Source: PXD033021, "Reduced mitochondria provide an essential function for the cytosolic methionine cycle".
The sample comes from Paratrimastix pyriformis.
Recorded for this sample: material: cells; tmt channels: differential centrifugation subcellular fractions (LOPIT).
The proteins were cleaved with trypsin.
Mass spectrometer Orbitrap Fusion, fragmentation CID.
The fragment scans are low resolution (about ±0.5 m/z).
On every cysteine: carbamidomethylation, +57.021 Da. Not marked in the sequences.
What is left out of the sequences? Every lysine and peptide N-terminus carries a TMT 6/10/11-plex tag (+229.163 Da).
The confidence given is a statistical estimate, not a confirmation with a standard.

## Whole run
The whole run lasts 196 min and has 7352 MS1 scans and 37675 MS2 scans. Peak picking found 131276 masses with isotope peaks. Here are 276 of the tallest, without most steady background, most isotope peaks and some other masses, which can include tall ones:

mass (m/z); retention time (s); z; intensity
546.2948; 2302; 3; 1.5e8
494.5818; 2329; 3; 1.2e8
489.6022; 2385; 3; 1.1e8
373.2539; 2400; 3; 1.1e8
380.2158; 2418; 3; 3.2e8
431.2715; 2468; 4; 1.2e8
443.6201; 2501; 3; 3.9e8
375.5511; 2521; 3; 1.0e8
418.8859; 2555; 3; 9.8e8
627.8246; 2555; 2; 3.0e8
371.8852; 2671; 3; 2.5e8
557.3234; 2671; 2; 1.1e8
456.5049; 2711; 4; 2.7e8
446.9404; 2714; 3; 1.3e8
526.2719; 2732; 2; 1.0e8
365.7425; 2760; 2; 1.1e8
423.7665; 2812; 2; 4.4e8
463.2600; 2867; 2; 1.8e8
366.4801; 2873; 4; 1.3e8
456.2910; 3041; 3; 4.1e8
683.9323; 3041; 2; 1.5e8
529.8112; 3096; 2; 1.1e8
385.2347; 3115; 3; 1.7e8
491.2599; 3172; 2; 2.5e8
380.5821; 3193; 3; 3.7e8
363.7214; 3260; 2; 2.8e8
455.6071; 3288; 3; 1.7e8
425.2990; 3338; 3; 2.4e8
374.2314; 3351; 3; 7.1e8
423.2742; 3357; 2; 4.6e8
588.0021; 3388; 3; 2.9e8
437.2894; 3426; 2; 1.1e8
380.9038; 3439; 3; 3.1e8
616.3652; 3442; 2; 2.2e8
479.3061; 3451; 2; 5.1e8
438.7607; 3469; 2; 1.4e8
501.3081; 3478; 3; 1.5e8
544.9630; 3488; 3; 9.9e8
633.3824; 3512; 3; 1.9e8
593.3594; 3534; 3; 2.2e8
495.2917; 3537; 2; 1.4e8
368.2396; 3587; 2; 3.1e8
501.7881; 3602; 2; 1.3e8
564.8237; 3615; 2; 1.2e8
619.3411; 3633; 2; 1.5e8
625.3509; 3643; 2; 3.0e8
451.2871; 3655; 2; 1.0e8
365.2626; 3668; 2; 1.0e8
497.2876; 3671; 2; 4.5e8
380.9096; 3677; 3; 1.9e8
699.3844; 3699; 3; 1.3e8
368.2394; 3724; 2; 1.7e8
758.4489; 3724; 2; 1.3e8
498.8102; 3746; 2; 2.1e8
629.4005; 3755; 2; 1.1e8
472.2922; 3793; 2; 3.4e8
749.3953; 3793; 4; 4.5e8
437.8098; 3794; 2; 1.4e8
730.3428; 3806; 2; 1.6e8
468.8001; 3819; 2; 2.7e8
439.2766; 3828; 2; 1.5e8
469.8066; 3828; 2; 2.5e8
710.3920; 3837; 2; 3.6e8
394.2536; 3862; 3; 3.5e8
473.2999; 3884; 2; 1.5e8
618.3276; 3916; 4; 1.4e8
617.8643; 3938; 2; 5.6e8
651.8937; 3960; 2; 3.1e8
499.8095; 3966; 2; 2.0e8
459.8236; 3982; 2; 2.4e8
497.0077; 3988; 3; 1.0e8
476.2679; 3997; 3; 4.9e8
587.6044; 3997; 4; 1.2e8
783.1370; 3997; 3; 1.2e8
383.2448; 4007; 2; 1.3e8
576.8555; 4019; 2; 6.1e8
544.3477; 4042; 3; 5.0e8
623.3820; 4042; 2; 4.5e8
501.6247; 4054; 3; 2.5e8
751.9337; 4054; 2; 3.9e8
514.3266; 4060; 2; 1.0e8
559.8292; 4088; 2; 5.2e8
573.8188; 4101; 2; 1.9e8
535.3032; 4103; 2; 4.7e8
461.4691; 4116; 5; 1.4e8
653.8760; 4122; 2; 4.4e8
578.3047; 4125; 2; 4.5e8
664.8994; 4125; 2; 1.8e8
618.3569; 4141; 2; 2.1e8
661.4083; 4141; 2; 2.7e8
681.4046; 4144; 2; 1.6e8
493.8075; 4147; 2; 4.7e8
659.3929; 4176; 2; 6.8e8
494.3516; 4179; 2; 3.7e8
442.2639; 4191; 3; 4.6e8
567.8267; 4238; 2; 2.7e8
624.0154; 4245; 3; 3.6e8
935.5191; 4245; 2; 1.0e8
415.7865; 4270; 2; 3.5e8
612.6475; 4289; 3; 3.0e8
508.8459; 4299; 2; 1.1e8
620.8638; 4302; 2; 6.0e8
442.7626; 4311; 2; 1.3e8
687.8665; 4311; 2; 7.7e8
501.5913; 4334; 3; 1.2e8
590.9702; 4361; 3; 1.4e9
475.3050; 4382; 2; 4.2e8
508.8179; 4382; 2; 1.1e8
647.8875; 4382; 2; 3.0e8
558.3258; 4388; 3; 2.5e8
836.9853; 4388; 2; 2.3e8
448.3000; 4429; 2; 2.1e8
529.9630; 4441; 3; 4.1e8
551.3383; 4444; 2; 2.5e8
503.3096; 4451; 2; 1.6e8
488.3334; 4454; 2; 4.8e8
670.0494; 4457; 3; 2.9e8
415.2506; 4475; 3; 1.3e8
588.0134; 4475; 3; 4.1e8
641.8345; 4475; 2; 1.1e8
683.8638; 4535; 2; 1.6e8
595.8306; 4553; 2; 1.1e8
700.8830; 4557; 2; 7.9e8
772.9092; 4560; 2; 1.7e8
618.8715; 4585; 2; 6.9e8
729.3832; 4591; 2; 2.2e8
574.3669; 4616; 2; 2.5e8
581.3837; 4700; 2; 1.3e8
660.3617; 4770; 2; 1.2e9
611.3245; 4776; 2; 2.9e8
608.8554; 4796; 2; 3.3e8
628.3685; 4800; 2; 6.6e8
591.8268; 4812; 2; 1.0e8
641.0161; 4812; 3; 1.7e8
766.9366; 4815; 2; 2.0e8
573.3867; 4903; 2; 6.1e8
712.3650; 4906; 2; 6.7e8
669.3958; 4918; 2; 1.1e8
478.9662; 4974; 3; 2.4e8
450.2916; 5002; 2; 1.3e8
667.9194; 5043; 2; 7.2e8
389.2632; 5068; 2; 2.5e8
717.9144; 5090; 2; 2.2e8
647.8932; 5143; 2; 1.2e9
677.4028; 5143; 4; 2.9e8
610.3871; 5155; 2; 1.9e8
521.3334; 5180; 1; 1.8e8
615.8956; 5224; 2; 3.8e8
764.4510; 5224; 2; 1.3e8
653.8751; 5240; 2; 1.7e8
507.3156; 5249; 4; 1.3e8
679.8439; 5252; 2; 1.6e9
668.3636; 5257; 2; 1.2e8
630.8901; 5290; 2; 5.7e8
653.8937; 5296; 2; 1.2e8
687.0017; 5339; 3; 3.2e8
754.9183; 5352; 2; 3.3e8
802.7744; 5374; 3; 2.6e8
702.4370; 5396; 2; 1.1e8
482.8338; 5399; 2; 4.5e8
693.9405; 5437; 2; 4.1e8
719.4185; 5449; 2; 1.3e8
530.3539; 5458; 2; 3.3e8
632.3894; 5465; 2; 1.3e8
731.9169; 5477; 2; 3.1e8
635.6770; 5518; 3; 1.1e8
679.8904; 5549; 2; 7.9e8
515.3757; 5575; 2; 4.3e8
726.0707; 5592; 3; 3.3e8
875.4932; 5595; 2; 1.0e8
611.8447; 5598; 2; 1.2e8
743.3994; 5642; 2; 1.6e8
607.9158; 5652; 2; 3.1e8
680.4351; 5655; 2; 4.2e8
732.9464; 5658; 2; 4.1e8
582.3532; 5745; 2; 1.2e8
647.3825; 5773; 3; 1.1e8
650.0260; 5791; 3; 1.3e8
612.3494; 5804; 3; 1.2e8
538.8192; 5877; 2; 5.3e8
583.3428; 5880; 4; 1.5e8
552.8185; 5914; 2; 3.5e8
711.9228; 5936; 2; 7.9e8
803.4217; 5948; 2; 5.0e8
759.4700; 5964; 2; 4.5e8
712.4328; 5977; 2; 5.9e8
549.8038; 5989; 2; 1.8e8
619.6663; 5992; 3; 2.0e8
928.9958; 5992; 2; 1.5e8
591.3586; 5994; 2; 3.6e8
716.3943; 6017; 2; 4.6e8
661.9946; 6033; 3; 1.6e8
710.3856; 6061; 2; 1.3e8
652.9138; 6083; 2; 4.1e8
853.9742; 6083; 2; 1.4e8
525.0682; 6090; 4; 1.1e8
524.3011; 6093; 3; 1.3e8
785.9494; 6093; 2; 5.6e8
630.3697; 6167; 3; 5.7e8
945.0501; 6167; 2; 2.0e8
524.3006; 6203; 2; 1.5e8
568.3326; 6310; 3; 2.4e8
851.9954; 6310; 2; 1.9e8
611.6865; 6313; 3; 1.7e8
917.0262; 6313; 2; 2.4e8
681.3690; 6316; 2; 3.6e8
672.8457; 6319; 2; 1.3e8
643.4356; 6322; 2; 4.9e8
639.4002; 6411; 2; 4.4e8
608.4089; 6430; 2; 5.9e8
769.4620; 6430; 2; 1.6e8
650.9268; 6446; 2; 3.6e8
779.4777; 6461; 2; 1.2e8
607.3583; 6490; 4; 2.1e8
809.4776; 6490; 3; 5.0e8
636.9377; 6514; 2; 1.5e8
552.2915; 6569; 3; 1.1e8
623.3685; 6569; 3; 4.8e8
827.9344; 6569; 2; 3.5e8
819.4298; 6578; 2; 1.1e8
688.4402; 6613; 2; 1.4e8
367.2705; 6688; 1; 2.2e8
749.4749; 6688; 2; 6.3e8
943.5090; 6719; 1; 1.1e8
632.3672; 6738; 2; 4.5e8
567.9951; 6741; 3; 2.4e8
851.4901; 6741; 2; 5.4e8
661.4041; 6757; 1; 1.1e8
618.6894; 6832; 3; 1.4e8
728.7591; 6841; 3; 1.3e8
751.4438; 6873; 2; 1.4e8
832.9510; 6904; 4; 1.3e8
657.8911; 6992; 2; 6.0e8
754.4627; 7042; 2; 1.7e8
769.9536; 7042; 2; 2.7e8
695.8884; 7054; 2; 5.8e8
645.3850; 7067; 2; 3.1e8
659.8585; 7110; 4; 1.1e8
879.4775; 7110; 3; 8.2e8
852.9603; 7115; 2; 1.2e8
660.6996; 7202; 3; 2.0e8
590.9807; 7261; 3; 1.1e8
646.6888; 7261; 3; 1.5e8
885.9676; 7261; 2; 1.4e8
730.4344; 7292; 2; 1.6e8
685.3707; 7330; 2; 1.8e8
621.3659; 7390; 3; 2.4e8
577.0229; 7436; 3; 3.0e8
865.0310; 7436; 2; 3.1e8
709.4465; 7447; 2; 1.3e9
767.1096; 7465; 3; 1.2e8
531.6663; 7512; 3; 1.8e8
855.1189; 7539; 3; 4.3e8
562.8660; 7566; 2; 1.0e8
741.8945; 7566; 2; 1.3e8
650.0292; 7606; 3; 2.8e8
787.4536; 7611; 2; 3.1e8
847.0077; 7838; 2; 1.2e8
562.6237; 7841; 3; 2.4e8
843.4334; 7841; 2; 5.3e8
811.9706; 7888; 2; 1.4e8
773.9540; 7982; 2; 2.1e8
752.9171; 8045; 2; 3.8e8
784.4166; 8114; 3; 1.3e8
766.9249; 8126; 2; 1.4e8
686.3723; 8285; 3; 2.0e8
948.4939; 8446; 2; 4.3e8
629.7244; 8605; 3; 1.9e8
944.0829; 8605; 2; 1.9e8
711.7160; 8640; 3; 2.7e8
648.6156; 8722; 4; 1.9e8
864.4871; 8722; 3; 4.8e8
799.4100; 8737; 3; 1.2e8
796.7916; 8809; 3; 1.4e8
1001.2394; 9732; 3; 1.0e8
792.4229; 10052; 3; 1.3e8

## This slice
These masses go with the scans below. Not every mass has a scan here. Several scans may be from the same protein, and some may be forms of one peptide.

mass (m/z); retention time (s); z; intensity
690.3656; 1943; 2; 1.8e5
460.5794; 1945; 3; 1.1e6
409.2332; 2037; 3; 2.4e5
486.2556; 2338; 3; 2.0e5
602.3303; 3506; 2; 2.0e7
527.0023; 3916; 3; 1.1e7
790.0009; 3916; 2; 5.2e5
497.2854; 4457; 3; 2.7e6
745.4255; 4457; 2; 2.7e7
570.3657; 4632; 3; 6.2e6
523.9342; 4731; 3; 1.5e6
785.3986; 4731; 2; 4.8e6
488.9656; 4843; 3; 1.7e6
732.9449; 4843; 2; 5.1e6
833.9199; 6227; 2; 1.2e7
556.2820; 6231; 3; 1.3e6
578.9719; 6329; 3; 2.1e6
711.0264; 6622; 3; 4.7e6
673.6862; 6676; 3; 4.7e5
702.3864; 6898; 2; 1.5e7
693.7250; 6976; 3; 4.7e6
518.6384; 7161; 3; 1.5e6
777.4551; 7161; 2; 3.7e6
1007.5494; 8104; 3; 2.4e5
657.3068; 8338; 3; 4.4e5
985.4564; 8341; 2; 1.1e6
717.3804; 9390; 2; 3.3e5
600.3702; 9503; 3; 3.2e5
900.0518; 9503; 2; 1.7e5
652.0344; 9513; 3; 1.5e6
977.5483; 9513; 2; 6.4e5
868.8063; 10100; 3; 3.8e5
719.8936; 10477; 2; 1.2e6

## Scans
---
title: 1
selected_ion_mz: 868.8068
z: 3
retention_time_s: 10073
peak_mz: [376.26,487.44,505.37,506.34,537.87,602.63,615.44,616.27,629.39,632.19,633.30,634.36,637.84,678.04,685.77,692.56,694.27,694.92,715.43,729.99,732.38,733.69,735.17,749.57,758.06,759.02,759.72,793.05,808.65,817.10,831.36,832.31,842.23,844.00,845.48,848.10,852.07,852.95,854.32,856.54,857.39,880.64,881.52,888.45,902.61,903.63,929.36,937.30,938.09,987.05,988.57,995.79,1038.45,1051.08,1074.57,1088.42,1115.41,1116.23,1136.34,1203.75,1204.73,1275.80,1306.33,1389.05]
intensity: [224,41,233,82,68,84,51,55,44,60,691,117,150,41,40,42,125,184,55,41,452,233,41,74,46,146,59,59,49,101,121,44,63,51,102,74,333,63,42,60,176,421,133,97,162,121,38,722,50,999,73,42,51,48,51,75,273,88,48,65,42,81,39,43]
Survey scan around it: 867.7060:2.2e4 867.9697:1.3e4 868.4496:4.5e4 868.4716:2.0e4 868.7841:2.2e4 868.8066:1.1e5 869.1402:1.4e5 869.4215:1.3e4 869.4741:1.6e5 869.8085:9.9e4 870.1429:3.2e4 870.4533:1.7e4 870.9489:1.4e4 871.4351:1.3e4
Possible identities:
1. LLM(+15.99)EVGWEALEDAGLVQEK (near certain)
Peak annotations: y(1) +K = 376.26, y(2) +E = 505.37, y(3) +Q = 633.30, y(5) +LV = 845.48, y(6) +G = 902.61, y(8) +DA = 1088.42, b(5) = 831.36, b(6) +G = 888.45, b(7) +W = 1074.57, b(9)^2+ +EA = 637.84, b(10)^2+ +L = 694.27, b(11)^2+ +E = 759.02, b(13)^2+ +DA = 852.07, b(14)^2+ +G = 880.64, b(18)^2+ = 1115.41, y(3)-NH3 = 616.27, y(4) or b(4) = 732.38, y(15)^2+ or b(15)^2+ = 937.30, y(2) iso1 = 506.34, y(3) iso1 = 634.36, b(5) iso1 = 832.31

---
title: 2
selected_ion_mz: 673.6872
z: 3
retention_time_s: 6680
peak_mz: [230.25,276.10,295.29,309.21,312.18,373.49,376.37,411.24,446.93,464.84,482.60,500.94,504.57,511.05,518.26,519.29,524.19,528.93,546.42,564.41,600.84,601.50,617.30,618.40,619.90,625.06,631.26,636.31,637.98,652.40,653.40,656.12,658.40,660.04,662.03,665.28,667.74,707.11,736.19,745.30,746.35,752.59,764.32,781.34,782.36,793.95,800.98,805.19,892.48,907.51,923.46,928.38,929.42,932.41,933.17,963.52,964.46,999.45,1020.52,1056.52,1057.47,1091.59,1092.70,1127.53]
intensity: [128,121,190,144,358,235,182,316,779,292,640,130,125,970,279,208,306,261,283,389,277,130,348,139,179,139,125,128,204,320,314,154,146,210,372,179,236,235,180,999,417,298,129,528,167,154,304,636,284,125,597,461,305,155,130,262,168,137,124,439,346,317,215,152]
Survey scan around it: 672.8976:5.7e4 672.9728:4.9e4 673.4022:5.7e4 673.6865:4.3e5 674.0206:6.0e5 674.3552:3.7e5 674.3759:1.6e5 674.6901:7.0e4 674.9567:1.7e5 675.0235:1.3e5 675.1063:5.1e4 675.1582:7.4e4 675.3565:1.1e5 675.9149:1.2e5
Possible identities:
1. QCVQFAGAFEQLVHR (near certain)
Peak annotations: y(2) +HR = 312.18, y(3) +V = 411.24, y(4) +L = 524.19, y(5) +Q = 652.40, y(6) +E = 781.34, y(7) +F = 928.38, y(7)^2+ = 464.84, y(8) +A = 999.45, y(9) +G = 1056.52, y(9)^2+ = 528.93, y(10) +A = 1127.53, y(10)^2+ = 564.41, y(11)^2+ +F = 637.98, b(2) +QC = 518.26, b(3) +V = 617.30, b(4) +Q = 745.30, b(5) +F = 892.48, b(6) +A = 963.52, b(7) +G = 1020.52, b(7)^2+ = 511.05, b(8) +A = 1091.59, b(8)^2+ = 546.42, b(9)^2+ +F = 619.90, b(12)^2+ +EQL = 805.19, b(14)^2+ +VH = 923.46, y(6)-NH3 = 764.32, p-H2O^3+ = 667.74, b(3) iso1 = 618.40, b(4) iso1 = 746.35, y(6) iso1 = 782.36, y(7) iso1 = 929.42, b(6) iso1 = 964.46, y(9) iso1 = 1057.47, b(8) iso1 = 1092.70

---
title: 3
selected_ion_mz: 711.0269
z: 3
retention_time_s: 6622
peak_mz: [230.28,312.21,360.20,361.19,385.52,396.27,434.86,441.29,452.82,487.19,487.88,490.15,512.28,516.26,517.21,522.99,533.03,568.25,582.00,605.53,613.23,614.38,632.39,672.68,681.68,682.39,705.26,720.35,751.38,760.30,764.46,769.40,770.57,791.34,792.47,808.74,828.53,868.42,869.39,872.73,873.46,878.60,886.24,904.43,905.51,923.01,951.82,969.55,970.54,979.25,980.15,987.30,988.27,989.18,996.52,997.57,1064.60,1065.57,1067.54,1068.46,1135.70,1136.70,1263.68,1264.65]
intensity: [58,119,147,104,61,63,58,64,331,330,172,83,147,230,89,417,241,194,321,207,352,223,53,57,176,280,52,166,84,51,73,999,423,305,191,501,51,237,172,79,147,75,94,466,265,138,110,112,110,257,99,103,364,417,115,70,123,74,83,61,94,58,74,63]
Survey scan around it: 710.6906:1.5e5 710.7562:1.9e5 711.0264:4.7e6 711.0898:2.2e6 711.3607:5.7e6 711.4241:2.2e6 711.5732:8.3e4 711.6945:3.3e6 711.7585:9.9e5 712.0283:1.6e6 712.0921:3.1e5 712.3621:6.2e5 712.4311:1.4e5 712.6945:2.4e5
Possible identities:
1. MPFDALCAQVGVTAEHR (near certain)
Peak annotations: y(2) +HR = 312.21, y(4) +AE = 512.28, y(5) +T = 613.23, y(7) +GV = 769.40, y(8) +V = 868.42, y(8)^2+ = 434.86, y(9) +Q = 996.52, y(10) +A = 1067.54, y(16)^2+ = 886.24, b(4) = 720.35, b(5) +A = 791.34, b(5)^2+ = 396.27, b(6) +L = 904.43, b(6)^2+ = 452.82, b(7) +C = 1064.60, b(8)^2+ +A = 568.25, b(9) +Q = 1263.68, b(9)^2+ = 632.39, b(10)^2+ +V = 681.68, b(12)^2+ +GV = 760.30, b(16)^2+ = 979.25, y(15)-H2O^2+ = 828.53, p-H2O^3+ = 705.26, y(7) iso1 = 770.57, b(5) iso1 = 792.47, b(6) iso1 = 905.51, y(9) iso1 = 997.57, b(7) iso1 = 1065.57, y(10) iso1 = 1068.46, b(9) iso1 = 1264.65

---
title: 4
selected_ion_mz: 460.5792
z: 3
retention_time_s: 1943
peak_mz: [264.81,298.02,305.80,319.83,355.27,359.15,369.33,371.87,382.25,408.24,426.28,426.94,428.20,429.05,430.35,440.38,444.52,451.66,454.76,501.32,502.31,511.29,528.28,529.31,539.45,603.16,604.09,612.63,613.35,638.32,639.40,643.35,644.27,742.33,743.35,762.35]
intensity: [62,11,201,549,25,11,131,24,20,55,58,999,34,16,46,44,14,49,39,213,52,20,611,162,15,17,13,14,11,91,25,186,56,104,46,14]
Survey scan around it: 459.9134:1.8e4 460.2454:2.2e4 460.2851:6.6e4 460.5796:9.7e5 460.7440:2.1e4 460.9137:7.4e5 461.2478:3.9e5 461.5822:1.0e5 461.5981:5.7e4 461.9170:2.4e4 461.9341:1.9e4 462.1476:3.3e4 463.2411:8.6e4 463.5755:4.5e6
Possible identities:
1. EAAHVDPQQR (near certain)
Peak annotations: y(4) = 528.28, y(4)^2+ = 264.81, y(5) +D = 643.35, y(6) +V = 742.33, y(6)^2+ = 371.87, y(7)^2+ +H = 440.38, b(2) +EA = 430.35, b(3) +A = 501.32, b(4) +H = 638.32, b(4)^2+ = 319.83, b(5)^2+ +V = 369.33, b(6)^2+ +D = 426.94, y(4) iso1 = 529.31, b(4) iso1 = 639.40, y(5) iso1 = 644.27, y(6) iso1 = 743.35

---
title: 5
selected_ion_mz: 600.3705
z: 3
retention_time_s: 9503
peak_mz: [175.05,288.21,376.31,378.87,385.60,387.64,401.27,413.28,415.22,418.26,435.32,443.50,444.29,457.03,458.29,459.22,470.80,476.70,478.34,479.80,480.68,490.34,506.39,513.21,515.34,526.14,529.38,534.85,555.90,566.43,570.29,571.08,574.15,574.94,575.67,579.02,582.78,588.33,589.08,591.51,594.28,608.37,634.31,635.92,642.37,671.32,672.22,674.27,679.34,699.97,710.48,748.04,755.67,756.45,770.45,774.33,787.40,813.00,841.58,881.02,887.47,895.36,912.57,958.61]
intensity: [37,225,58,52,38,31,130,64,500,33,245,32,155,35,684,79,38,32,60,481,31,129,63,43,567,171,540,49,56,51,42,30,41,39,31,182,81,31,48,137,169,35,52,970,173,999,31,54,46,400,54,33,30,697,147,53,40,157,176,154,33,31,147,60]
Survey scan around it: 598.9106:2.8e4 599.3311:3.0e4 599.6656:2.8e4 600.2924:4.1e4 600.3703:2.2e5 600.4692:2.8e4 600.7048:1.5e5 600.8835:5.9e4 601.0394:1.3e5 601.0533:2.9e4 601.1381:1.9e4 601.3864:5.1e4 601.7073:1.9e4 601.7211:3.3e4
Possible identities:
1. TALSATIAAQLAGILR (near certain)
Peak annotations: y(1) +R = 175.05, y(2) +L = 288.21, y(3) +I = 401.27, y(4) +G = 458.29, y(5) +A = 529.38, y(6) +L = 642.37, y(7) +Q = 770.45, y(8) +A = 841.58, y(9) +A = 912.57, y(9)^2+ = 457.03, b(7) = 887.47, b(7)^2+ = 444.29, b(8) +A = 958.61, b(8)^2+ = 479.80, b(11)^2+ +AQL = 635.92, b(12)^2+ +A = 671.32, b(15)^2+ +GIL = 813.00, b(8)-H2O^2+ = 470.80, b(3) or b(9)^2+ = 515.34, b(14)^2+ or b(6)-H2O = 756.45, p-H2O^3+ = 594.28, y(4) iso1 = 459.22

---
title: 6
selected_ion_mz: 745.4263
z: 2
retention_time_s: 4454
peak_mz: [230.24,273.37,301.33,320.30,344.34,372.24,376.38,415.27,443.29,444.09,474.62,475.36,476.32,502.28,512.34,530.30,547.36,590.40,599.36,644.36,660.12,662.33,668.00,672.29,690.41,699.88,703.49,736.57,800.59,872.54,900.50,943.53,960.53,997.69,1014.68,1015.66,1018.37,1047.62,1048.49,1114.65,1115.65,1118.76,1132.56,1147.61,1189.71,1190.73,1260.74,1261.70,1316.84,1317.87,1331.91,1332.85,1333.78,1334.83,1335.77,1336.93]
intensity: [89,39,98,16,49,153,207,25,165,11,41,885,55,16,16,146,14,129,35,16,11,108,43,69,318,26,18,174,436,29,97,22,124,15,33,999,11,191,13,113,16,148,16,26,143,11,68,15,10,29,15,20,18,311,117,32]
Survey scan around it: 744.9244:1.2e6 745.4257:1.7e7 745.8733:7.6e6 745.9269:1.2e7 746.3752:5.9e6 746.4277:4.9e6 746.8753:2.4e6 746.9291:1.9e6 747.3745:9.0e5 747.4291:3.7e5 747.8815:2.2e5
Possible identities:
1. AAASCPIDVK (near certain)
Peak annotations: y(1) +K = 376.38, y(2) +V = 475.36, y(3) +D = 590.40, y(4) +I = 703.49, y(5) +P = 800.59, y(6) +C = 960.53, y(7) +S = 1047.62, y(8) +A = 1118.76, y(9) +A = 1189.71, b(1) +A = 301.33, b(2) +A = 372.24, b(3) +A = 443.29, b(4) +S = 530.30, b(5) +C = 690.41, b(7) +PI = 900.50, b(8) +D = 1015.66, b(9) +V = 1114.65, y(6)-NH3 = 943.53, b(4)-H2O = 512.34, b(5)-H2O = 672.29, a(1) = 273.37, a(2) = 344.34, a(3) = 415.27, a(5) = 662.33, a(7) = 872.54, p-H2O^2+ = 736.57, y(2) iso1 = 476.32, y(7) iso1 = 1048.49, b(9) iso1 = 1115.65, y(9) iso1 = 1190.73

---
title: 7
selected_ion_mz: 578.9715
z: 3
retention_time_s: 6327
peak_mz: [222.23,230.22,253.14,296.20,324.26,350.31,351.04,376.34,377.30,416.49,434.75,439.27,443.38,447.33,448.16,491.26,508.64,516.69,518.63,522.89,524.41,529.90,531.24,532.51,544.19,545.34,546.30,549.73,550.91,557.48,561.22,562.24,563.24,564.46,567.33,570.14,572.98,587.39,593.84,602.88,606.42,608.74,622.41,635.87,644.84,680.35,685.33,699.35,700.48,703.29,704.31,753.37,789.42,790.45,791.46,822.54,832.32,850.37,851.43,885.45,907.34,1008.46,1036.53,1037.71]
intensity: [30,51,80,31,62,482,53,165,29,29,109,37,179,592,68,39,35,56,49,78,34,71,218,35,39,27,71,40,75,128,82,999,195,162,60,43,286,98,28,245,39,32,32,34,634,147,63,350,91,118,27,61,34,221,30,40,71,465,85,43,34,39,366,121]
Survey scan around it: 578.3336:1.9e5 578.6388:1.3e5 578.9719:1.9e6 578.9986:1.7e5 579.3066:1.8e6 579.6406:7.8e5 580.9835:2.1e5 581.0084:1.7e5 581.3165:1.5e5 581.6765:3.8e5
Possible identities:
1. WDATFWHDAK (near certain)
Peak annotations: y(1) +K = 376.34, y(2) +A = 447.33, y(3) +D = 562.24, y(4) +H = 699.35, y(4)^2+ = 350.31, y(5) +W = 885.45, y(5)^2+ = 443.38, y(6)^2+ +F = 516.69, y(7)^2+ +T = 567.33, y(8)^2+ +A = 602.88, b(2) +WD = 531.24, b(4) +AT = 703.29, b(5) +F = 850.37, b(6) +W = 1036.53, b(7)^2+ +H = 587.39, b(8)^2+ +D = 644.84, b(9)^2+ +A = 680.35, b(4)-H2O = 685.33, p-H2O^3+ = 572.98, y(1) iso1 = 377.30, y(2) iso1 = 448.16, y(3) iso1 = 563.24, y(4) iso1 = 700.48, b(4) iso1 = 704.31, b(5) iso1 = 851.43, b(6) iso1 = 1037.71

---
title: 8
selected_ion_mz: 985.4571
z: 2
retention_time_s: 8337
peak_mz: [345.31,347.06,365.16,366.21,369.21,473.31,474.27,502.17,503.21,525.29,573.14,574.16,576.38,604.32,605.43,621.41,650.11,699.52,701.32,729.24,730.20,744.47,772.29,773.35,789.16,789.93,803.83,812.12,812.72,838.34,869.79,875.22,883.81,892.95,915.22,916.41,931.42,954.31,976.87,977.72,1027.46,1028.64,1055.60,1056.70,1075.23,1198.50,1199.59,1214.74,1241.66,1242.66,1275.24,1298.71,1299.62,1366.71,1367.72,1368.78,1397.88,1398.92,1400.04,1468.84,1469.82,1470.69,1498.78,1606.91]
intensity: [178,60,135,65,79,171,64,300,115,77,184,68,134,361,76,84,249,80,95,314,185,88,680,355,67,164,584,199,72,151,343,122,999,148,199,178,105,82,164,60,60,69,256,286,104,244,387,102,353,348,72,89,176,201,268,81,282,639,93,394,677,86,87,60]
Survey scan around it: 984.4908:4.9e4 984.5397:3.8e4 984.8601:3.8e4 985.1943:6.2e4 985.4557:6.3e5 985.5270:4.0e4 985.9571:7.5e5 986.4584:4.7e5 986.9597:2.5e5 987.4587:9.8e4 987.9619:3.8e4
Possible identities:
1. DQMPAPWWGVAHCW (near certain)
Peak annotations: y(2) +CW = 365.16, y(3) +H = 502.17, y(4) +A = 573.14, y(6) +GV = 729.24, y(7) +W = 915.22, y(9) +PW = 1198.50, y(11) +PA = 1366.71, b(1) +D = 345.31, b(2) +Q = 473.31, b(3) +M = 604.32, b(4) +P = 701.32, b(5) +A = 772.29, b(7) +PW = 1055.60, b(8) +W = 1241.66, b(9) +G = 1298.71, b(10) +V = 1397.88, b(11) +A = 1468.84, b(13)^2+ +HC = 883.81, y(2)-H2O = 347.06, a(3) = 576.38, a(5) = 744.47, a(7) = 1027.46, b(2) iso1 = 474.27, y(3) iso1 = 503.21, y(4) iso1 = 574.16, b(3) iso1 = 605.43, y(6) iso1 = 730.20, b(5) iso1 = 773.35, b(8) iso1 = 1242.66

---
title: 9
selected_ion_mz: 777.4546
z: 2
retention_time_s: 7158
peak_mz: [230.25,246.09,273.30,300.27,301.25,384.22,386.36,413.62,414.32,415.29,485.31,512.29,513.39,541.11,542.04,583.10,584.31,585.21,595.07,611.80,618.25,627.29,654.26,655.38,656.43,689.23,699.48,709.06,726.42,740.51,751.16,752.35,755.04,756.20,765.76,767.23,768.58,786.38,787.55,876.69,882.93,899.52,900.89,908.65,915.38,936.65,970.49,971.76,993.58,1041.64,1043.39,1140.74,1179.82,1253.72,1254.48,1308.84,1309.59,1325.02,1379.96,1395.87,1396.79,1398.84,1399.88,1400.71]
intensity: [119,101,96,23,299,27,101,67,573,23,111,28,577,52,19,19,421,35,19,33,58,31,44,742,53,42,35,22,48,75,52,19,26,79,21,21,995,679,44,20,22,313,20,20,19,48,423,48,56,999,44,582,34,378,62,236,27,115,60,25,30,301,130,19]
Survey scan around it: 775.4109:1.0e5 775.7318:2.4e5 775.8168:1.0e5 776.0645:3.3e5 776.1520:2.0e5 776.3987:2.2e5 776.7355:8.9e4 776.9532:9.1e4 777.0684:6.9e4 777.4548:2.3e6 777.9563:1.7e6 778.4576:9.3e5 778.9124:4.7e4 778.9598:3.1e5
Possible identities:
1. ALVAALPAGWEAR (near certain)
Peak annotations: y(2) +AR = 246.09, y(5) +GWE = 618.25, y(6) +A = 689.23, y(7) +P = 786.38, y(8) +L = 899.52, y(9) +A = 970.49, y(10) +A = 1041.64, y(11) +V = 1140.74, y(12) +L = 1253.72, b(1) +A = 301.25, b(2) +L = 414.32, b(3) +V = 513.39, b(4) +A = 584.31, b(5) +A = 655.38, b(8) +LPA = 936.65, b(9) +G = 993.58, b(10) +W = 1179.82, b(11) +E = 1308.84, b(12) +A = 1379.96, a(1) = 273.30, a(2) = 386.36, a(3) = 485.31, a(6) = 740.51, a(8) = 908.65, b(2) iso1 = 415.29, b(4) iso1 = 585.21, b(5) iso1 = 656.43, y(7) iso1 = 787.55

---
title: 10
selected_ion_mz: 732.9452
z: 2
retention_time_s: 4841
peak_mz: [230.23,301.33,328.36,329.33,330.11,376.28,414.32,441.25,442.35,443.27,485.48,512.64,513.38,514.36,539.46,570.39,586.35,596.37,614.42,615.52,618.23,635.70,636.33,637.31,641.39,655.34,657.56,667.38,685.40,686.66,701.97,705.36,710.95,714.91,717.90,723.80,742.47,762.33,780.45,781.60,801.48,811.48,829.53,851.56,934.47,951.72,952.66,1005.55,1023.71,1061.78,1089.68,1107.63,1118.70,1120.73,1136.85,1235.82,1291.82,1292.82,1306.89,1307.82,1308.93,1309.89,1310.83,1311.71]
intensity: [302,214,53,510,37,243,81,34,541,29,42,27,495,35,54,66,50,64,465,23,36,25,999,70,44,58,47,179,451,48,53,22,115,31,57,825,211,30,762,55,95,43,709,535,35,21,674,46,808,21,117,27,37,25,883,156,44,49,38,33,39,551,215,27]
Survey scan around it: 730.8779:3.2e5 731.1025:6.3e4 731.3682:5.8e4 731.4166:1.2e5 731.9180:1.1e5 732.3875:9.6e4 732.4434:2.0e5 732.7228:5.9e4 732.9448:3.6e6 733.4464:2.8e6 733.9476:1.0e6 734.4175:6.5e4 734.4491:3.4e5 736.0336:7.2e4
Possible identities:
1. VIATAGSPYK (near certain)
Peak annotations: y(1) +K = 376.28, y(2) +Y = 539.46, y(3) +P = 636.33, y(5) +GS = 780.45, y(6) +A = 851.56, y(7) +T = 952.66, y(8) +A = 1023.71, y(9) +I = 1136.85, b(1) +V = 329.33, b(2) +I = 442.35, b(3) +A = 513.38, b(4) +T = 614.42, b(5) +A = 685.40, b(6) +G = 742.47, b(7) +S = 829.53, b(9) +PY = 1089.68, y(4)-H2O = 705.36, y(7)-H2O = 934.47, y(8)-H2O = 1005.55, y(9)-H2O = 1118.70, b(4)-H2O = 596.37, b(5)-H2O = 667.38, b(7)-H2O = 811.48, a(1) = 301.33, a(2) = 414.32, a(3) = 485.48, a(4) = 586.35, a(5) = 657.56, a(7) = 801.48, p-H2O^2+ = 723.80, b(2) iso1 = 443.27, b(3) iso1 = 514.36, b(4) iso1 = 615.52, y(3) iso1 = 637.31, y(5) iso1 = 781.60

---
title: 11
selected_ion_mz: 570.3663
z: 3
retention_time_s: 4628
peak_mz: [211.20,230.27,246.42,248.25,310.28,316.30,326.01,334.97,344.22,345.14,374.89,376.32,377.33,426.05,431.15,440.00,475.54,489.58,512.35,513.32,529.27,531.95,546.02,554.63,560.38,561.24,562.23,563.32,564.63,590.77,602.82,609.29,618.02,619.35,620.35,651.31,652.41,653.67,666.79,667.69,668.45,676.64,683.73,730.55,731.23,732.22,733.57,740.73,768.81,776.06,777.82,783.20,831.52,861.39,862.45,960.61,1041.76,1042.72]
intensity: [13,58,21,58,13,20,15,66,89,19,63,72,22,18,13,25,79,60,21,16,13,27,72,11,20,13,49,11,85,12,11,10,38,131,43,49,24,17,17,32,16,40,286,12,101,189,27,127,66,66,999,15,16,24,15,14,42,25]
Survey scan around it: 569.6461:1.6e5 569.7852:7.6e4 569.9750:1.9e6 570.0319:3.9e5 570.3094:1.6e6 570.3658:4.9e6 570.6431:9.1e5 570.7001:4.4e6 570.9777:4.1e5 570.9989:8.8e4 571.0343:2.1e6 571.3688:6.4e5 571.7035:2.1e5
Possible identities:
1. NPARPLVIGSVK (near certain)
Peak annotations: y(1) +K = 376.32, y(2) +V = 475.54, y(3) +S = 562.23, y(4) +G = 619.35, y(5) +I = 732.22, y(8) +PLV = 1041.76, y(11)^2+ +PAR = 683.73, b(1) +N = 344.22, b(3) +PA = 512.35, b(6)^2+ +RPL = 440.00, b(7)^2+ +V = 489.58, b(8)^2+ +I = 546.02, b(10)^2+ +GS = 618.02, b(11)^2+ +V = 667.69, b(4)-NH3 = 651.31, a(1) = 316.30, p-H2O^3+ = 564.63, y(1) iso1 = 377.33, y(3) iso1 = 563.32, y(4) iso1 = 620.35, b(4)-NH3 iso1 = 652.41, y(8) iso1 = 1042.72

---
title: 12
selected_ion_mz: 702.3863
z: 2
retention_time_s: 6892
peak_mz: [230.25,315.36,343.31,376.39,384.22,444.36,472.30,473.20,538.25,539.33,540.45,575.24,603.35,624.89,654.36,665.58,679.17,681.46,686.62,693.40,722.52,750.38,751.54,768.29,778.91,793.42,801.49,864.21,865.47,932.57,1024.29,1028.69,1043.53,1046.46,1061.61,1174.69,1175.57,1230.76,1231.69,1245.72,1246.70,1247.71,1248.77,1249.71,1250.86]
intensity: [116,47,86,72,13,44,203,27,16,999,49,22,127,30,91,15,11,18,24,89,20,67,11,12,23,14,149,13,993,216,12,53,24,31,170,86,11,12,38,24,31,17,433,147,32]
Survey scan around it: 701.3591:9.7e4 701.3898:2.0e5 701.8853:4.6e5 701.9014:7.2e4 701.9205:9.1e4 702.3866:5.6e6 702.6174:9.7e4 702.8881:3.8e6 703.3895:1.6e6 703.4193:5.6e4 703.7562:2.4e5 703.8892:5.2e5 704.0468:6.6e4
Possible identities:
1. LEMFDYK (near certain)
Peak annotations: y(1) +K = 376.39, y(2) +Y = 539.33, y(3) +D = 654.36, y(4) +F = 801.49, y(5) +M = 932.57, y(6) +E = 1061.61, b(1) +L = 343.31, b(2) +E = 472.30, b(3) +M = 603.35, b(4) +F = 750.38, b(5) +D = 865.47, b(6) +Y = 1028.69, y(6)-H2O = 1043.53, a(1) = 315.36, a(2) = 444.36, a(3) = 575.24, p-H2O^2+ = 693.40, b(2) iso1 = 473.20, y(2) iso1 = 540.45, b(4) iso1 = 751.54

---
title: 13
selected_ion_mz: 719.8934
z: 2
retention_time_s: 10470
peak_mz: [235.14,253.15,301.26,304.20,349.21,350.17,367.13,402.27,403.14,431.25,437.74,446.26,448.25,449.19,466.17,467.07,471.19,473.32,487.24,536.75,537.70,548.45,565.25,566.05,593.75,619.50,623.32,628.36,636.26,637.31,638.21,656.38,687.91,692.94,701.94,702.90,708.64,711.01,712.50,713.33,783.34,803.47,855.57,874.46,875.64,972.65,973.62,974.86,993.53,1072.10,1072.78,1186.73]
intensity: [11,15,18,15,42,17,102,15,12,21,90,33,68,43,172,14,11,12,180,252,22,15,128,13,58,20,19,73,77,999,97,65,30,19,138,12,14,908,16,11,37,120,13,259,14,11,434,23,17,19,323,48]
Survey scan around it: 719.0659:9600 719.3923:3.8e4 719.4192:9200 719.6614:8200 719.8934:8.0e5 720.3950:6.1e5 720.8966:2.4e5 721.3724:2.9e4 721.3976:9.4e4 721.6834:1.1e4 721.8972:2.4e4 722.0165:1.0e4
Possible identities:
1. TDPLFAVVNSF (near certain)
Peak annotations: y(2) +SF = 253.15, y(3) +N = 367.13, y(4) +V = 466.17, y(5) +V = 565.25, y(6) +A = 636.26, y(7) +F = 783.34, b(2) +TD = 446.26, b(4) +PL = 656.38, b(5) +F = 803.47, b(6) +A = 874.46, b(7) +V = 973.62, b(8) +V = 1072.78, b(9) +N = 1186.73, y(3)-H2O = 349.21, y(4)-H2O = 448.25, a(4) = 628.36, p-H2O^2+ = 711.01, y(4) iso1 = 467.07, y(5) iso1 = 566.05, b(6) iso1 = 875.64

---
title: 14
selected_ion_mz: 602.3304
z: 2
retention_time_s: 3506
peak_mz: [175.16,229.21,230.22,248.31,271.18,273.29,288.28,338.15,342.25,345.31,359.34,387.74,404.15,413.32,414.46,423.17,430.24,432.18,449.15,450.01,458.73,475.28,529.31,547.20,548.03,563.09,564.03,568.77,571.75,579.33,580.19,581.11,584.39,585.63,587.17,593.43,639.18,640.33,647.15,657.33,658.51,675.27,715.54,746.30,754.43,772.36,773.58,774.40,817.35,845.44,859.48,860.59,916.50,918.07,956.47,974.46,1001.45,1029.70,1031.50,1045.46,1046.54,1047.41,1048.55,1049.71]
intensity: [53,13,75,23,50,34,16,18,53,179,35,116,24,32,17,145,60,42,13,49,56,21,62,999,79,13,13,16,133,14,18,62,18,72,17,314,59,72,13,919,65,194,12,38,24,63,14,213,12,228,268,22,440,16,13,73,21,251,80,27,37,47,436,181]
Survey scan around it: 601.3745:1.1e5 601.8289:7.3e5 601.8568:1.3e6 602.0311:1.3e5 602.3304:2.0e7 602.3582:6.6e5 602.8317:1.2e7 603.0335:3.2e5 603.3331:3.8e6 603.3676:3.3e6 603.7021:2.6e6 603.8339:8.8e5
Possible identities:
1. DSDQVAALR (near certain)
Peak annotations: y(1) +R = 175.16, y(3) +AL = 359.34, y(6) +QVA = 657.33, y(7) +D = 772.36, y(8) +S = 859.48, b(1) +D = 345.31, b(2) +S = 432.18, b(3) +D = 547.20, b(4) +Q = 675.27, b(5) +V = 774.40, b(6) +A = 845.44, b(7) +A = 916.50, b(8) +L = 1029.70, y(2)-NH3 = 271.18, y(3)-NH3 = 342.25, y(4)-NH3 = 413.32, y(6)-NH3 = 640.33, y(7)-H2O = 754.43, a(2) = 404.15, p-H2O^2+ = 593.43, b(3) iso1 = 548.03, y(6) iso1 = 658.51, y(8) iso1 = 860.59

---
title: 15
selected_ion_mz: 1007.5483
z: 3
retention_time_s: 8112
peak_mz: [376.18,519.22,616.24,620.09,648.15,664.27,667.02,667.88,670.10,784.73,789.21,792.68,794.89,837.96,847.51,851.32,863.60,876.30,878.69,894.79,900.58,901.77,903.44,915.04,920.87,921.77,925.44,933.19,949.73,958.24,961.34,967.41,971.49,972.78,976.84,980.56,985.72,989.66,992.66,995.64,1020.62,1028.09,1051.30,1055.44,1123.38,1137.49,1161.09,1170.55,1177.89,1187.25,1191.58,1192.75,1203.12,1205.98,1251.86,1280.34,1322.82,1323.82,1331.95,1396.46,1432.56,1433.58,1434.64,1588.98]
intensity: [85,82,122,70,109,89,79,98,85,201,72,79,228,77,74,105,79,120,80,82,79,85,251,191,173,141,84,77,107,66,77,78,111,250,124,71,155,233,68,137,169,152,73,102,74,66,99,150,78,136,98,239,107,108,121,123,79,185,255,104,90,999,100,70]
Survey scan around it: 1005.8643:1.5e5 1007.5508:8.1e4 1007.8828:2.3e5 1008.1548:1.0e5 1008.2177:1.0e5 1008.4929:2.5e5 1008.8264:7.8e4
Possible identities:
1. ECEMAAVGGVNVILRPEISVGFSK (very likely)
Peak annotations: y(1) +K = 376.18, y(9) = 1192.75, y(13)^2+ = 837.96, y(14)^2+ +N = 894.79, y(16)^2+ +GV = 972.78, y(21)^2+ = 1187.25, y(22)^2+ +E = 1251.86, y(23)^2+ +C = 1331.95, b(2) +EC = 519.22, b(7) = 1020.62, b(15)^2+ = 915.04, b(17)^2+ +PE = 1028.09, b(20)^2+ +ISV = 1177.89, y(7)-NH3 = 949.73, y(23)-H2O^2+ = 1322.82, b(6)-H2O = 903.44

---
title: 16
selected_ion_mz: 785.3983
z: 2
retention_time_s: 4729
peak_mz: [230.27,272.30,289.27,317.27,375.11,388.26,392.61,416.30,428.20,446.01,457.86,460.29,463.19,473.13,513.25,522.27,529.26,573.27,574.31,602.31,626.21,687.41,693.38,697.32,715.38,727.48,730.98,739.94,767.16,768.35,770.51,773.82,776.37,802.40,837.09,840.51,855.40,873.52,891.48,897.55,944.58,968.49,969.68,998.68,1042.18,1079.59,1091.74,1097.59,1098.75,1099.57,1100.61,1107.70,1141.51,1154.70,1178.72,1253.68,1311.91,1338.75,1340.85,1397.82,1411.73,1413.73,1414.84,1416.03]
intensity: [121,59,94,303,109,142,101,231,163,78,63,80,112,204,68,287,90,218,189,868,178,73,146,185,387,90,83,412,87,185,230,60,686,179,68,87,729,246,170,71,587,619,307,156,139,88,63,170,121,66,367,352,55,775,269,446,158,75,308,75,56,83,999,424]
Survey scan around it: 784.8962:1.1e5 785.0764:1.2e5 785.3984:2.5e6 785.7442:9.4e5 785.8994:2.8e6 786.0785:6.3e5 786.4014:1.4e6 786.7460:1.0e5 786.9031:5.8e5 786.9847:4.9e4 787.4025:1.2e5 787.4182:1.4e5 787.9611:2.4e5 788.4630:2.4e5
Possible identities:
1. SVGEISAAYACGR (near certain)
Peak annotations: y(4) = 463.19, y(5) +Y = 626.21, y(6) +A = 697.32, y(7) +A = 768.35, y(8) +S = 855.40, y(8)^2+ = 428.20, y(9) +I = 968.49, y(10) +E = 1097.59, y(11) +G = 1154.70, y(12) +V = 1253.68, b(1) +S = 317.27, b(2) +V = 416.30, b(4) +GE = 602.31, b(5) +I = 715.38, b(6) +S = 802.40, b(7) +A = 873.52, b(8) +A = 944.58, b(9) +Y = 1107.70, b(10) +A = 1178.72, b(11) +C = 1338.75, y(3)-NH3 = 375.11, a(1) = 289.27, a(2) = 388.26, a(5) = 687.41, a(9) or y(10)-H2O = 1079.59, p-H2O^2+ = 776.37, y(9) iso1 = 969.68, y(10) iso1 = 1098.75

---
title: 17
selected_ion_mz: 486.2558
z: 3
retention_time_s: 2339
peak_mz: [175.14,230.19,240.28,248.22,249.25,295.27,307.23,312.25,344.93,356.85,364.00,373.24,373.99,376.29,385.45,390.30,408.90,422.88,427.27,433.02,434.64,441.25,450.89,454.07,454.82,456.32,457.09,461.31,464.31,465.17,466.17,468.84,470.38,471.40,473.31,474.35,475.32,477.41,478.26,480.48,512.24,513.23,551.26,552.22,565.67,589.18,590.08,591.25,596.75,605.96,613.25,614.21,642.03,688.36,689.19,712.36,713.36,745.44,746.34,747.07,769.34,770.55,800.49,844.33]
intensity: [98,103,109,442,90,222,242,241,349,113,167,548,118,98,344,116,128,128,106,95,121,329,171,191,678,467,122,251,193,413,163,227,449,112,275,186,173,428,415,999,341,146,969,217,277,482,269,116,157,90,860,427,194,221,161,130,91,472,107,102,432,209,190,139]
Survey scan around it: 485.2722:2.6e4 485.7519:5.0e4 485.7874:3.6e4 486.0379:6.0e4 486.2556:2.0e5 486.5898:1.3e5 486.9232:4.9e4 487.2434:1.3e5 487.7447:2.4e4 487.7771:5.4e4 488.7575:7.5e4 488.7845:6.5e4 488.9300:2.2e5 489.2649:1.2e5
Against scan 3, this peptide measures about 674.31 Da lighter. Shared peaks include that scan's y(2), y(4), y(5) and y(7). Moved by the same mass, divided by the ion's charge: that scan's b(7) to 390.30 (b(1) here), b(9) to 589.18 (b(3) here), b(12)^2+ to 422.88 (b(6)^2+ here), b(16)^2+ to 642.03 (b(10)^2+ here).
Possible identities:
1. CAQVGVTAEHR (near certain)
Peak annotations: y(1) +R = 175.14, y(2) +H = 312.25, y(3) +E = 441.25, y(4) +A = 512.24, y(5) +T = 613.25, y(5)^2+ = 307.23, y(6) +V = 712.36, y(7) +G = 769.34, y(7)^2+ = 385.45, b(1) +C = 390.30, b(2) +A = 461.31, b(3) +Q = 589.18, b(4) +V = 688.36, b(5) +G = 745.44, b(5)^2+ = 373.24, b(6) +V = 844.33, b(6)^2+ = 422.88, b(7)^2+ +T = 473.31, b(10)^2+ +AEH = 642.03, y(6)^2+ or y(10)^3+ = 356.85, p-H2O^3+ = 480.48, y(4) iso1 = 513.23, y(5) iso1 = 614.21, b(5) iso1 = 746.34

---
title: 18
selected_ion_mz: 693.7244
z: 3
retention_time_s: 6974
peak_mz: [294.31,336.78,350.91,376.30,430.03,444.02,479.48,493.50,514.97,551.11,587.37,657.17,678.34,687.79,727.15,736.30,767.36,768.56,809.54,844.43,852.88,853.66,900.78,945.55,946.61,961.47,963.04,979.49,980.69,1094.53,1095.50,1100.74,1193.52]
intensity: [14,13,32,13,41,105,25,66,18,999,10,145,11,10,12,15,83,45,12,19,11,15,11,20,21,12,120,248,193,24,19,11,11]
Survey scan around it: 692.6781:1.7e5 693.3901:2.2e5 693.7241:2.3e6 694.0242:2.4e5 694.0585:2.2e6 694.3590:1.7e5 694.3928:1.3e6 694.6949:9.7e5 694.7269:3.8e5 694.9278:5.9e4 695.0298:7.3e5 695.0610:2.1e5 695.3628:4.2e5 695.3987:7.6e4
Possible identities:
1. KLWVDPDASFSLSR (near certain)
Peak annotations: y(7) = 767.36, y(9) +PD = 979.49, y(10) +D = 1094.53, b(2)^2+ +KL = 350.91, b(3)^2+ +W = 444.02, b(4)^2+ +V = 493.50, b(5)^2+ +D = 551.11, b(7)^2+ +PD = 657.17, y(10) iso1 = 1095.50

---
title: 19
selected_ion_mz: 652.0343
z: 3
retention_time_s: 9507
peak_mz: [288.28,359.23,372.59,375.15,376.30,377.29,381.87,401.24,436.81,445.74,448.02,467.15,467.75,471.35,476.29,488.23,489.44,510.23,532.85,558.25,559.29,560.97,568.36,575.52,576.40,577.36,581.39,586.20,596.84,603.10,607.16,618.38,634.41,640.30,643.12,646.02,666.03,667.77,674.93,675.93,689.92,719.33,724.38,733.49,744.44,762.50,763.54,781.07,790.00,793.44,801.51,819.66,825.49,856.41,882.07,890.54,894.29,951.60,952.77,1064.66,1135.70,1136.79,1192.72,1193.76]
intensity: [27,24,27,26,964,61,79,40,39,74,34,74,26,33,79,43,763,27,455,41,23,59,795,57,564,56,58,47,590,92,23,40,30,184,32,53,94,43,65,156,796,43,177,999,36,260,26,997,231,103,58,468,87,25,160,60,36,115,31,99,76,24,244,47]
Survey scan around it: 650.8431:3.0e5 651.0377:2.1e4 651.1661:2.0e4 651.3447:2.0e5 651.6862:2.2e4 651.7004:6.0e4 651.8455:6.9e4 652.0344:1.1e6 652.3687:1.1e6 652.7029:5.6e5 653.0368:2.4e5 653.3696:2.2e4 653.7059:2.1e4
Possible identities:
1. VDAMFTGLAGWSLK (near certain)
Peak annotations: y(1) +K = 376.30, y(2) +L = 489.44, y(3) +S = 576.40, y(4) +W = 762.50, y(4)^2+ = 381.87, y(5) +G = 819.66, y(6) +A = 890.54, y(9)^2+ +TGL = 581.39, b(5) = 793.44, b(7) +TG = 951.60, b(7)^2+ = 476.29, b(8) +L = 1064.66, b(8)^2+ = 532.85, b(9) +A = 1135.70, b(9)^2+ = 568.36, b(10) +G = 1192.72, b(10)^2+ = 596.84, b(11)^2+ +W = 689.92, b(12)^2+ +S = 733.49, b(13)^2+ +L = 790.00, b(12)-H2O^2+ = 724.38, b(13)-H2O^2+ = 781.07, a(4) = 618.38, y(1) iso1 = 377.29, y(3) iso1 = 577.36, y(4) iso1 = 763.54, b(7) iso1 = 952.77, b(9) iso1 = 1136.79, b(10) iso1 = 1193.76

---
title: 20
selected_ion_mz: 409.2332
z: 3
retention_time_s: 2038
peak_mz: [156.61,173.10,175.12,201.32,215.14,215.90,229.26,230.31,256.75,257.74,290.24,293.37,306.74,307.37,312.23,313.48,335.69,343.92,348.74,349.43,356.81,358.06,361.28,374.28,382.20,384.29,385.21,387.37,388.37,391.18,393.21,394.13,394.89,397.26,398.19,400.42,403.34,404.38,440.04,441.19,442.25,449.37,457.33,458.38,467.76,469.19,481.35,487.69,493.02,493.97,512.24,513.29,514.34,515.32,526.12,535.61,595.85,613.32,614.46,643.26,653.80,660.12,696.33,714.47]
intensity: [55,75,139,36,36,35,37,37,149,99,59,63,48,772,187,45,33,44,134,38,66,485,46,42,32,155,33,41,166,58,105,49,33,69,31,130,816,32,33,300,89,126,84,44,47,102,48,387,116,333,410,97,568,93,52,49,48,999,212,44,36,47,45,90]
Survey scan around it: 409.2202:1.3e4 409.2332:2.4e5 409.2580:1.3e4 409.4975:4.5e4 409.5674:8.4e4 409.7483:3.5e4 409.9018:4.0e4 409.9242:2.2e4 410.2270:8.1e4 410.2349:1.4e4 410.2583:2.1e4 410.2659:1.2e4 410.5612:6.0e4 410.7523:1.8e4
Against scan 17, this peptide measures about 231.07 Da lighter. Recurring here: scan 17's y(1), y(2), y(3), y(4) and y(5). Shifted by that mass, divided by the ion's charge: that scan's b(4) to 457.33 (b(2) here), b(5) to 514.34 (b(3) here), b(7)^2+ to 358.06 (b(5)^2+ here).
Possible identities:
1. QVGVTAEHR (near certain)
Peak annotations: y(1) +R = 175.12, y(2) +H = 312.23, y(3) +E = 441.19, y(4) +A = 512.24, y(4)^2+ = 256.75, y(5) +T = 613.32, y(6)^2+ +V = 356.81, b(2) +QV = 457.33, b(3) +G = 514.34, b(5) +VT = 714.47, b(5)^2+ = 358.06, b(6)^2+ +A = 393.21, b(5)-H2O^2+ = 348.74, b(6)-H2O^2+ = 384.29, b(4)^2+ or y(5)^2+ = 307.37, p-H2O^3+ = 403.34, y(3) iso1 = 442.25, y(4) iso1 = 513.29, b(3) iso1 = 515.32, y(5) iso1 = 614.46

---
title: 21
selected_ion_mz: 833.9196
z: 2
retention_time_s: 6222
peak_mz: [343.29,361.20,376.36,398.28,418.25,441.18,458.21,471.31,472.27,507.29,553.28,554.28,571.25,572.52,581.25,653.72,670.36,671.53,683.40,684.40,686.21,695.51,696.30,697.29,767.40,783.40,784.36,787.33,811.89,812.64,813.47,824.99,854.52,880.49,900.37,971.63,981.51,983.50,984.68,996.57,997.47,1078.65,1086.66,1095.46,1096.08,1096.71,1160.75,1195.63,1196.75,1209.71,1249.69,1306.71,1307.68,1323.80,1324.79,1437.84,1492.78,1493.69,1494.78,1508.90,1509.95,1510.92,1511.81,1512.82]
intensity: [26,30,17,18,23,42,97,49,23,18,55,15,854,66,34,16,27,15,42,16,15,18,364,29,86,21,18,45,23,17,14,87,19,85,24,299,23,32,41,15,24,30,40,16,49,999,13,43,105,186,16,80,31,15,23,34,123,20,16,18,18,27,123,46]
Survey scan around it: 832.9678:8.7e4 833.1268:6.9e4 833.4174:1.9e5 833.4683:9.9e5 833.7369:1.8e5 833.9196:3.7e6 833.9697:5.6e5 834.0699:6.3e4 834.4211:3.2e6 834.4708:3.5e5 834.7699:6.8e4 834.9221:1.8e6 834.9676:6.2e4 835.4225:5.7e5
Possible identities:
1. MGYDAITDIPADR (near certain)
Peak annotations: y(4) = 458.21, y(5) +I = 571.25, y(7) +TD = 787.33, y(8) +I = 900.37, y(9) +A = 971.63, y(10) +D = 1086.66, b(2) +MG = 418.25, b(3) +Y = 581.25, b(4) +D = 696.30, b(5) +A = 767.40, b(6) +I = 880.49, b(7) +T = 981.51, b(8) +D = 1096.71, b(9) +I = 1209.71, b(12) +PAD = 1492.78, y(3)-H2O = 343.29, y(4)-NH3 = 441.18, b(8)-H2O = 1078.65, y(12) or b(10) = 1306.71, p-H2O^2+ = 824.99, b(4) iso1 = 697.29, b(12) iso1 = 1493.69

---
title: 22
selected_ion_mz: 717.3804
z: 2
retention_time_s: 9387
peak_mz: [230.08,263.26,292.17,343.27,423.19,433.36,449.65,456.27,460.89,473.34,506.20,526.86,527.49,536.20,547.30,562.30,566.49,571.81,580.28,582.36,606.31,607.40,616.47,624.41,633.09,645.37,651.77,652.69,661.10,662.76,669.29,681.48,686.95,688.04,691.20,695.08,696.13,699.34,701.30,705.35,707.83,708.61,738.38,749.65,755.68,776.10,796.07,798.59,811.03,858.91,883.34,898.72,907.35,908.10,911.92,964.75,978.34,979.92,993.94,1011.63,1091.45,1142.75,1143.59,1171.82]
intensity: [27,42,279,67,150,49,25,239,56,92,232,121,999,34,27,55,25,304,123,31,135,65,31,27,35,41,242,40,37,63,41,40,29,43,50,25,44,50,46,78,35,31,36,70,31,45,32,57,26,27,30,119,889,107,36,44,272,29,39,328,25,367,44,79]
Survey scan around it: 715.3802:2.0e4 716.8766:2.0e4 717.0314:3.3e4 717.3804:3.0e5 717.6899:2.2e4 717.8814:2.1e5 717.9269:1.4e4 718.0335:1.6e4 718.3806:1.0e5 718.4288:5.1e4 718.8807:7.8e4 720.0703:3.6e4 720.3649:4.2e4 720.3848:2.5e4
Possible identities:
1. LLAPGGCIMCL (near certain)
Peak annotations: y(2) +CL = 292.17, y(3) +M = 423.19, y(4) +I = 536.20, y(8) = 907.35, y(9) +A = 978.34, y(10) +L = 1091.45, b(1) +L = 343.27, b(2) +L = 456.27, b(3) +A = 527.49, b(4) +P = 624.41, b(5) +G = 681.48, b(6) +G = 738.38, b(7) +C = 898.72, b(8) +I = 1011.63, b(9) +M = 1142.75, b(4)-H2O = 606.31, b(4)-H2O iso1 = 607.40, b(9) iso1 = 1143.59

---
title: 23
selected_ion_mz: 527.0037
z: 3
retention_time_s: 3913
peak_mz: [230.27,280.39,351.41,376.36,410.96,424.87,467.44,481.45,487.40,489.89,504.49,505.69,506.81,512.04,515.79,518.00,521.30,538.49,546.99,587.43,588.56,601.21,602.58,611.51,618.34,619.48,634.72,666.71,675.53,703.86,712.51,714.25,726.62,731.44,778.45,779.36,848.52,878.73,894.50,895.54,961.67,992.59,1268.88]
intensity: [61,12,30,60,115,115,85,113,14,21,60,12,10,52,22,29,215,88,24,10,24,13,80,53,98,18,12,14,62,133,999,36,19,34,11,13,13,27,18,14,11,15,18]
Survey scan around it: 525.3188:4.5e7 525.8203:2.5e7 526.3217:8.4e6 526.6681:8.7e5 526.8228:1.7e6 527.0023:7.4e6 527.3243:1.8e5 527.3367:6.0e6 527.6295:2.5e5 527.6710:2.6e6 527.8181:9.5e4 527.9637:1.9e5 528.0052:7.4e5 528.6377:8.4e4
Possible identities:
1. KGGFLNQK (near certain)
Peak annotations: y(1) +K = 376.36, y(2) +Q = 504.49, y(3) +N = 618.34, y(4) +L = 731.44, y(5) +F = 878.73, y(7) +GG = 992.59, b(3)^2+ +KGG = 351.41, b(4)^2+ +F = 424.87, b(5) +L = 961.67, b(5)^2+ = 481.45, b(6)^2+ +N = 538.49, b(7)^2+ +Q = 602.58, p-H2O^3+ = 521.30, y(3) iso1 = 619.48

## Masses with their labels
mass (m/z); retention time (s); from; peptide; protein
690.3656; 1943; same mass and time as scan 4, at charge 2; EAAHVDPQQR; Highly reducing polyketide synthase sdnO (A0ABQ8UFG9)
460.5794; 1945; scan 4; EAAHVDPQQR; Highly reducing polyketide synthase sdnO (A0ABQ8UFG9)
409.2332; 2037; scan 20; QVGVTAEHR; Highly reducing polyketide synthase sdnO (A0ABQ8UFG9)
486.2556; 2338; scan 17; CAQVGVTAEHR; Highly reducing polyketide synthase sdnO (A0ABQ8UFG9)
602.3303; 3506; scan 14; DSDQVAALR; Highly reducing polyketide synthase sdnO (A0ABQ8UFG9)
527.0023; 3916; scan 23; KGGFLNQK; Highly reducing polyketide synthase sdnO (A0ABQ8UFG9)
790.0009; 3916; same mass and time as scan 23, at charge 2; KGGFLNQK; Highly reducing polyketide synthase sdnO (A0ABQ8UFG9)
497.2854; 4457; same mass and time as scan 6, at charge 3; AAASCPIDVK; Highly reducing polyketide synthase sdnO (A0ABQ8UFG9)
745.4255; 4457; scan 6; AAASCPIDVK; Highly reducing polyketide synthase sdnO (A0ABQ8UFG9)
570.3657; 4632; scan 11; NPARPLVIGSVK; Highly reducing polyketide synthase sdnO (A0ABQ8UFG9)
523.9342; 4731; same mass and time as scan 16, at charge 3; SVGEISAAYACGR; Highly reducing polyketide synthase sdnO (A0ABQ8UFG9)
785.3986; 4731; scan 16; SVGEISAAYACGR; Highly reducing polyketide synthase sdnO (A0ABQ8UFG9)
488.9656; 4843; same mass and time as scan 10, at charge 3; VIATAGSPYK; Highly reducing polyketide synthase sdnO (A0ABQ8UFG9)
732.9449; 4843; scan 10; VIATAGSPYK; Highly reducing polyketide synthase sdnO (A0ABQ8UFG9)
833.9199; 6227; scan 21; MGYDAITDIPADR; Highly reducing polyketide synthase sdnO (A0ABQ8UFG9)
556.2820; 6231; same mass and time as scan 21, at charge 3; MGYDAITDIPADR; Highly reducing polyketide synthase sdnO (A0ABQ8UFG9)
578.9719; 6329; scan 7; WDATFWHDAK; Highly reducing polyketide synthase sdnO (A0ABQ8UFG9)
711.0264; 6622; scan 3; MPFDALCAQVGVTAEHR; Highly reducing polyketide synthase sdnO (A0ABQ8UFG9)
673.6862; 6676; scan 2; QCVQFAGAFEQLVHR; Highly reducing polyketide synthase sdnO (A0ABQ8UFG9)
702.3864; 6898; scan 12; LEMFDYK; Highly reducing polyketide synthase sdnO (A0ABQ8UFG9)
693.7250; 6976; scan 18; KLWVDPDASFSLSR; Highly reducing polyketide synthase sdnO (A0ABQ8UFG9)
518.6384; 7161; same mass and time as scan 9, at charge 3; ALVAALPAGWEAR; Highly reducing polyketide synthase sdnO (A0ABQ8UFG9)
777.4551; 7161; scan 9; ALVAALPAGWEAR; Highly reducing polyketide synthase sdnO (A0ABQ8UFG9)
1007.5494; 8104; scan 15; ECEMAAVGGVNVILRPEISVGFSK; Highly reducing polyketide synthase sdnO (A0ABQ8UFG9)
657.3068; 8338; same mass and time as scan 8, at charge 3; DQMPAPWWGVAHCW; Highly reducing polyketide synthase sdnO (A0ABQ8UFG9)
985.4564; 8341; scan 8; DQMPAPWWGVAHCW; Highly reducing polyketide synthase sdnO (A0ABQ8UFG9)
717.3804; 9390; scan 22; LLAPGGCIMCL; Highly reducing polyketide synthase sdnO (A0ABQ8UFG9)
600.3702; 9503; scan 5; TALSATIAAQLAGILR; Highly reducing polyketide synthase sdnO (A0ABQ8UFG9)
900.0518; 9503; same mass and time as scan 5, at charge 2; TALSATIAAQLAGILR; Highly reducing polyketide synthase sdnO (A0ABQ8UFG9)
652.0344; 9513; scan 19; VDAMFTGLAGWSLK; Highly reducing polyketide synthase sdnO (A0ABQ8UFG9)
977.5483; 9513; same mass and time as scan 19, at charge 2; VDAMFTGLAGWSLK; Highly reducing polyketide synthase sdnO (A0ABQ8UFG9)
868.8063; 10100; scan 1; LLM(+15.99)EVGWEALEDAGLVQEK; Highly reducing polyketide synthase sdnO (A0ABQ8UFG9)
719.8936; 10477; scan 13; TDPLFAVVNSF; Highly reducing polyketide synthase sdnO (A0ABQ8UFG9)

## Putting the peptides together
- Scans 1, 2, 3, 4, 5, 6, 7, 8, 9, 10, 11, 12, 13, 14, 15, 16, 17, 18, 19, 20, 21, 22 and 23: 23 peptides of Highly reducing polyketide synthase sdnO (PAPYR_8743, A0ABQ8UFG9). These scans cover residues 76-98, 110-124, 132-160, 240-263, 382-393, 456-466, 636-649, 699-711, 860-874, 1157-1166, 1188-1201, 1431-1447, 1509-1524, 1672-1682, 1836-1848, 1875-1888, 1897-1905 and 2250-2259 of its 3497 residues.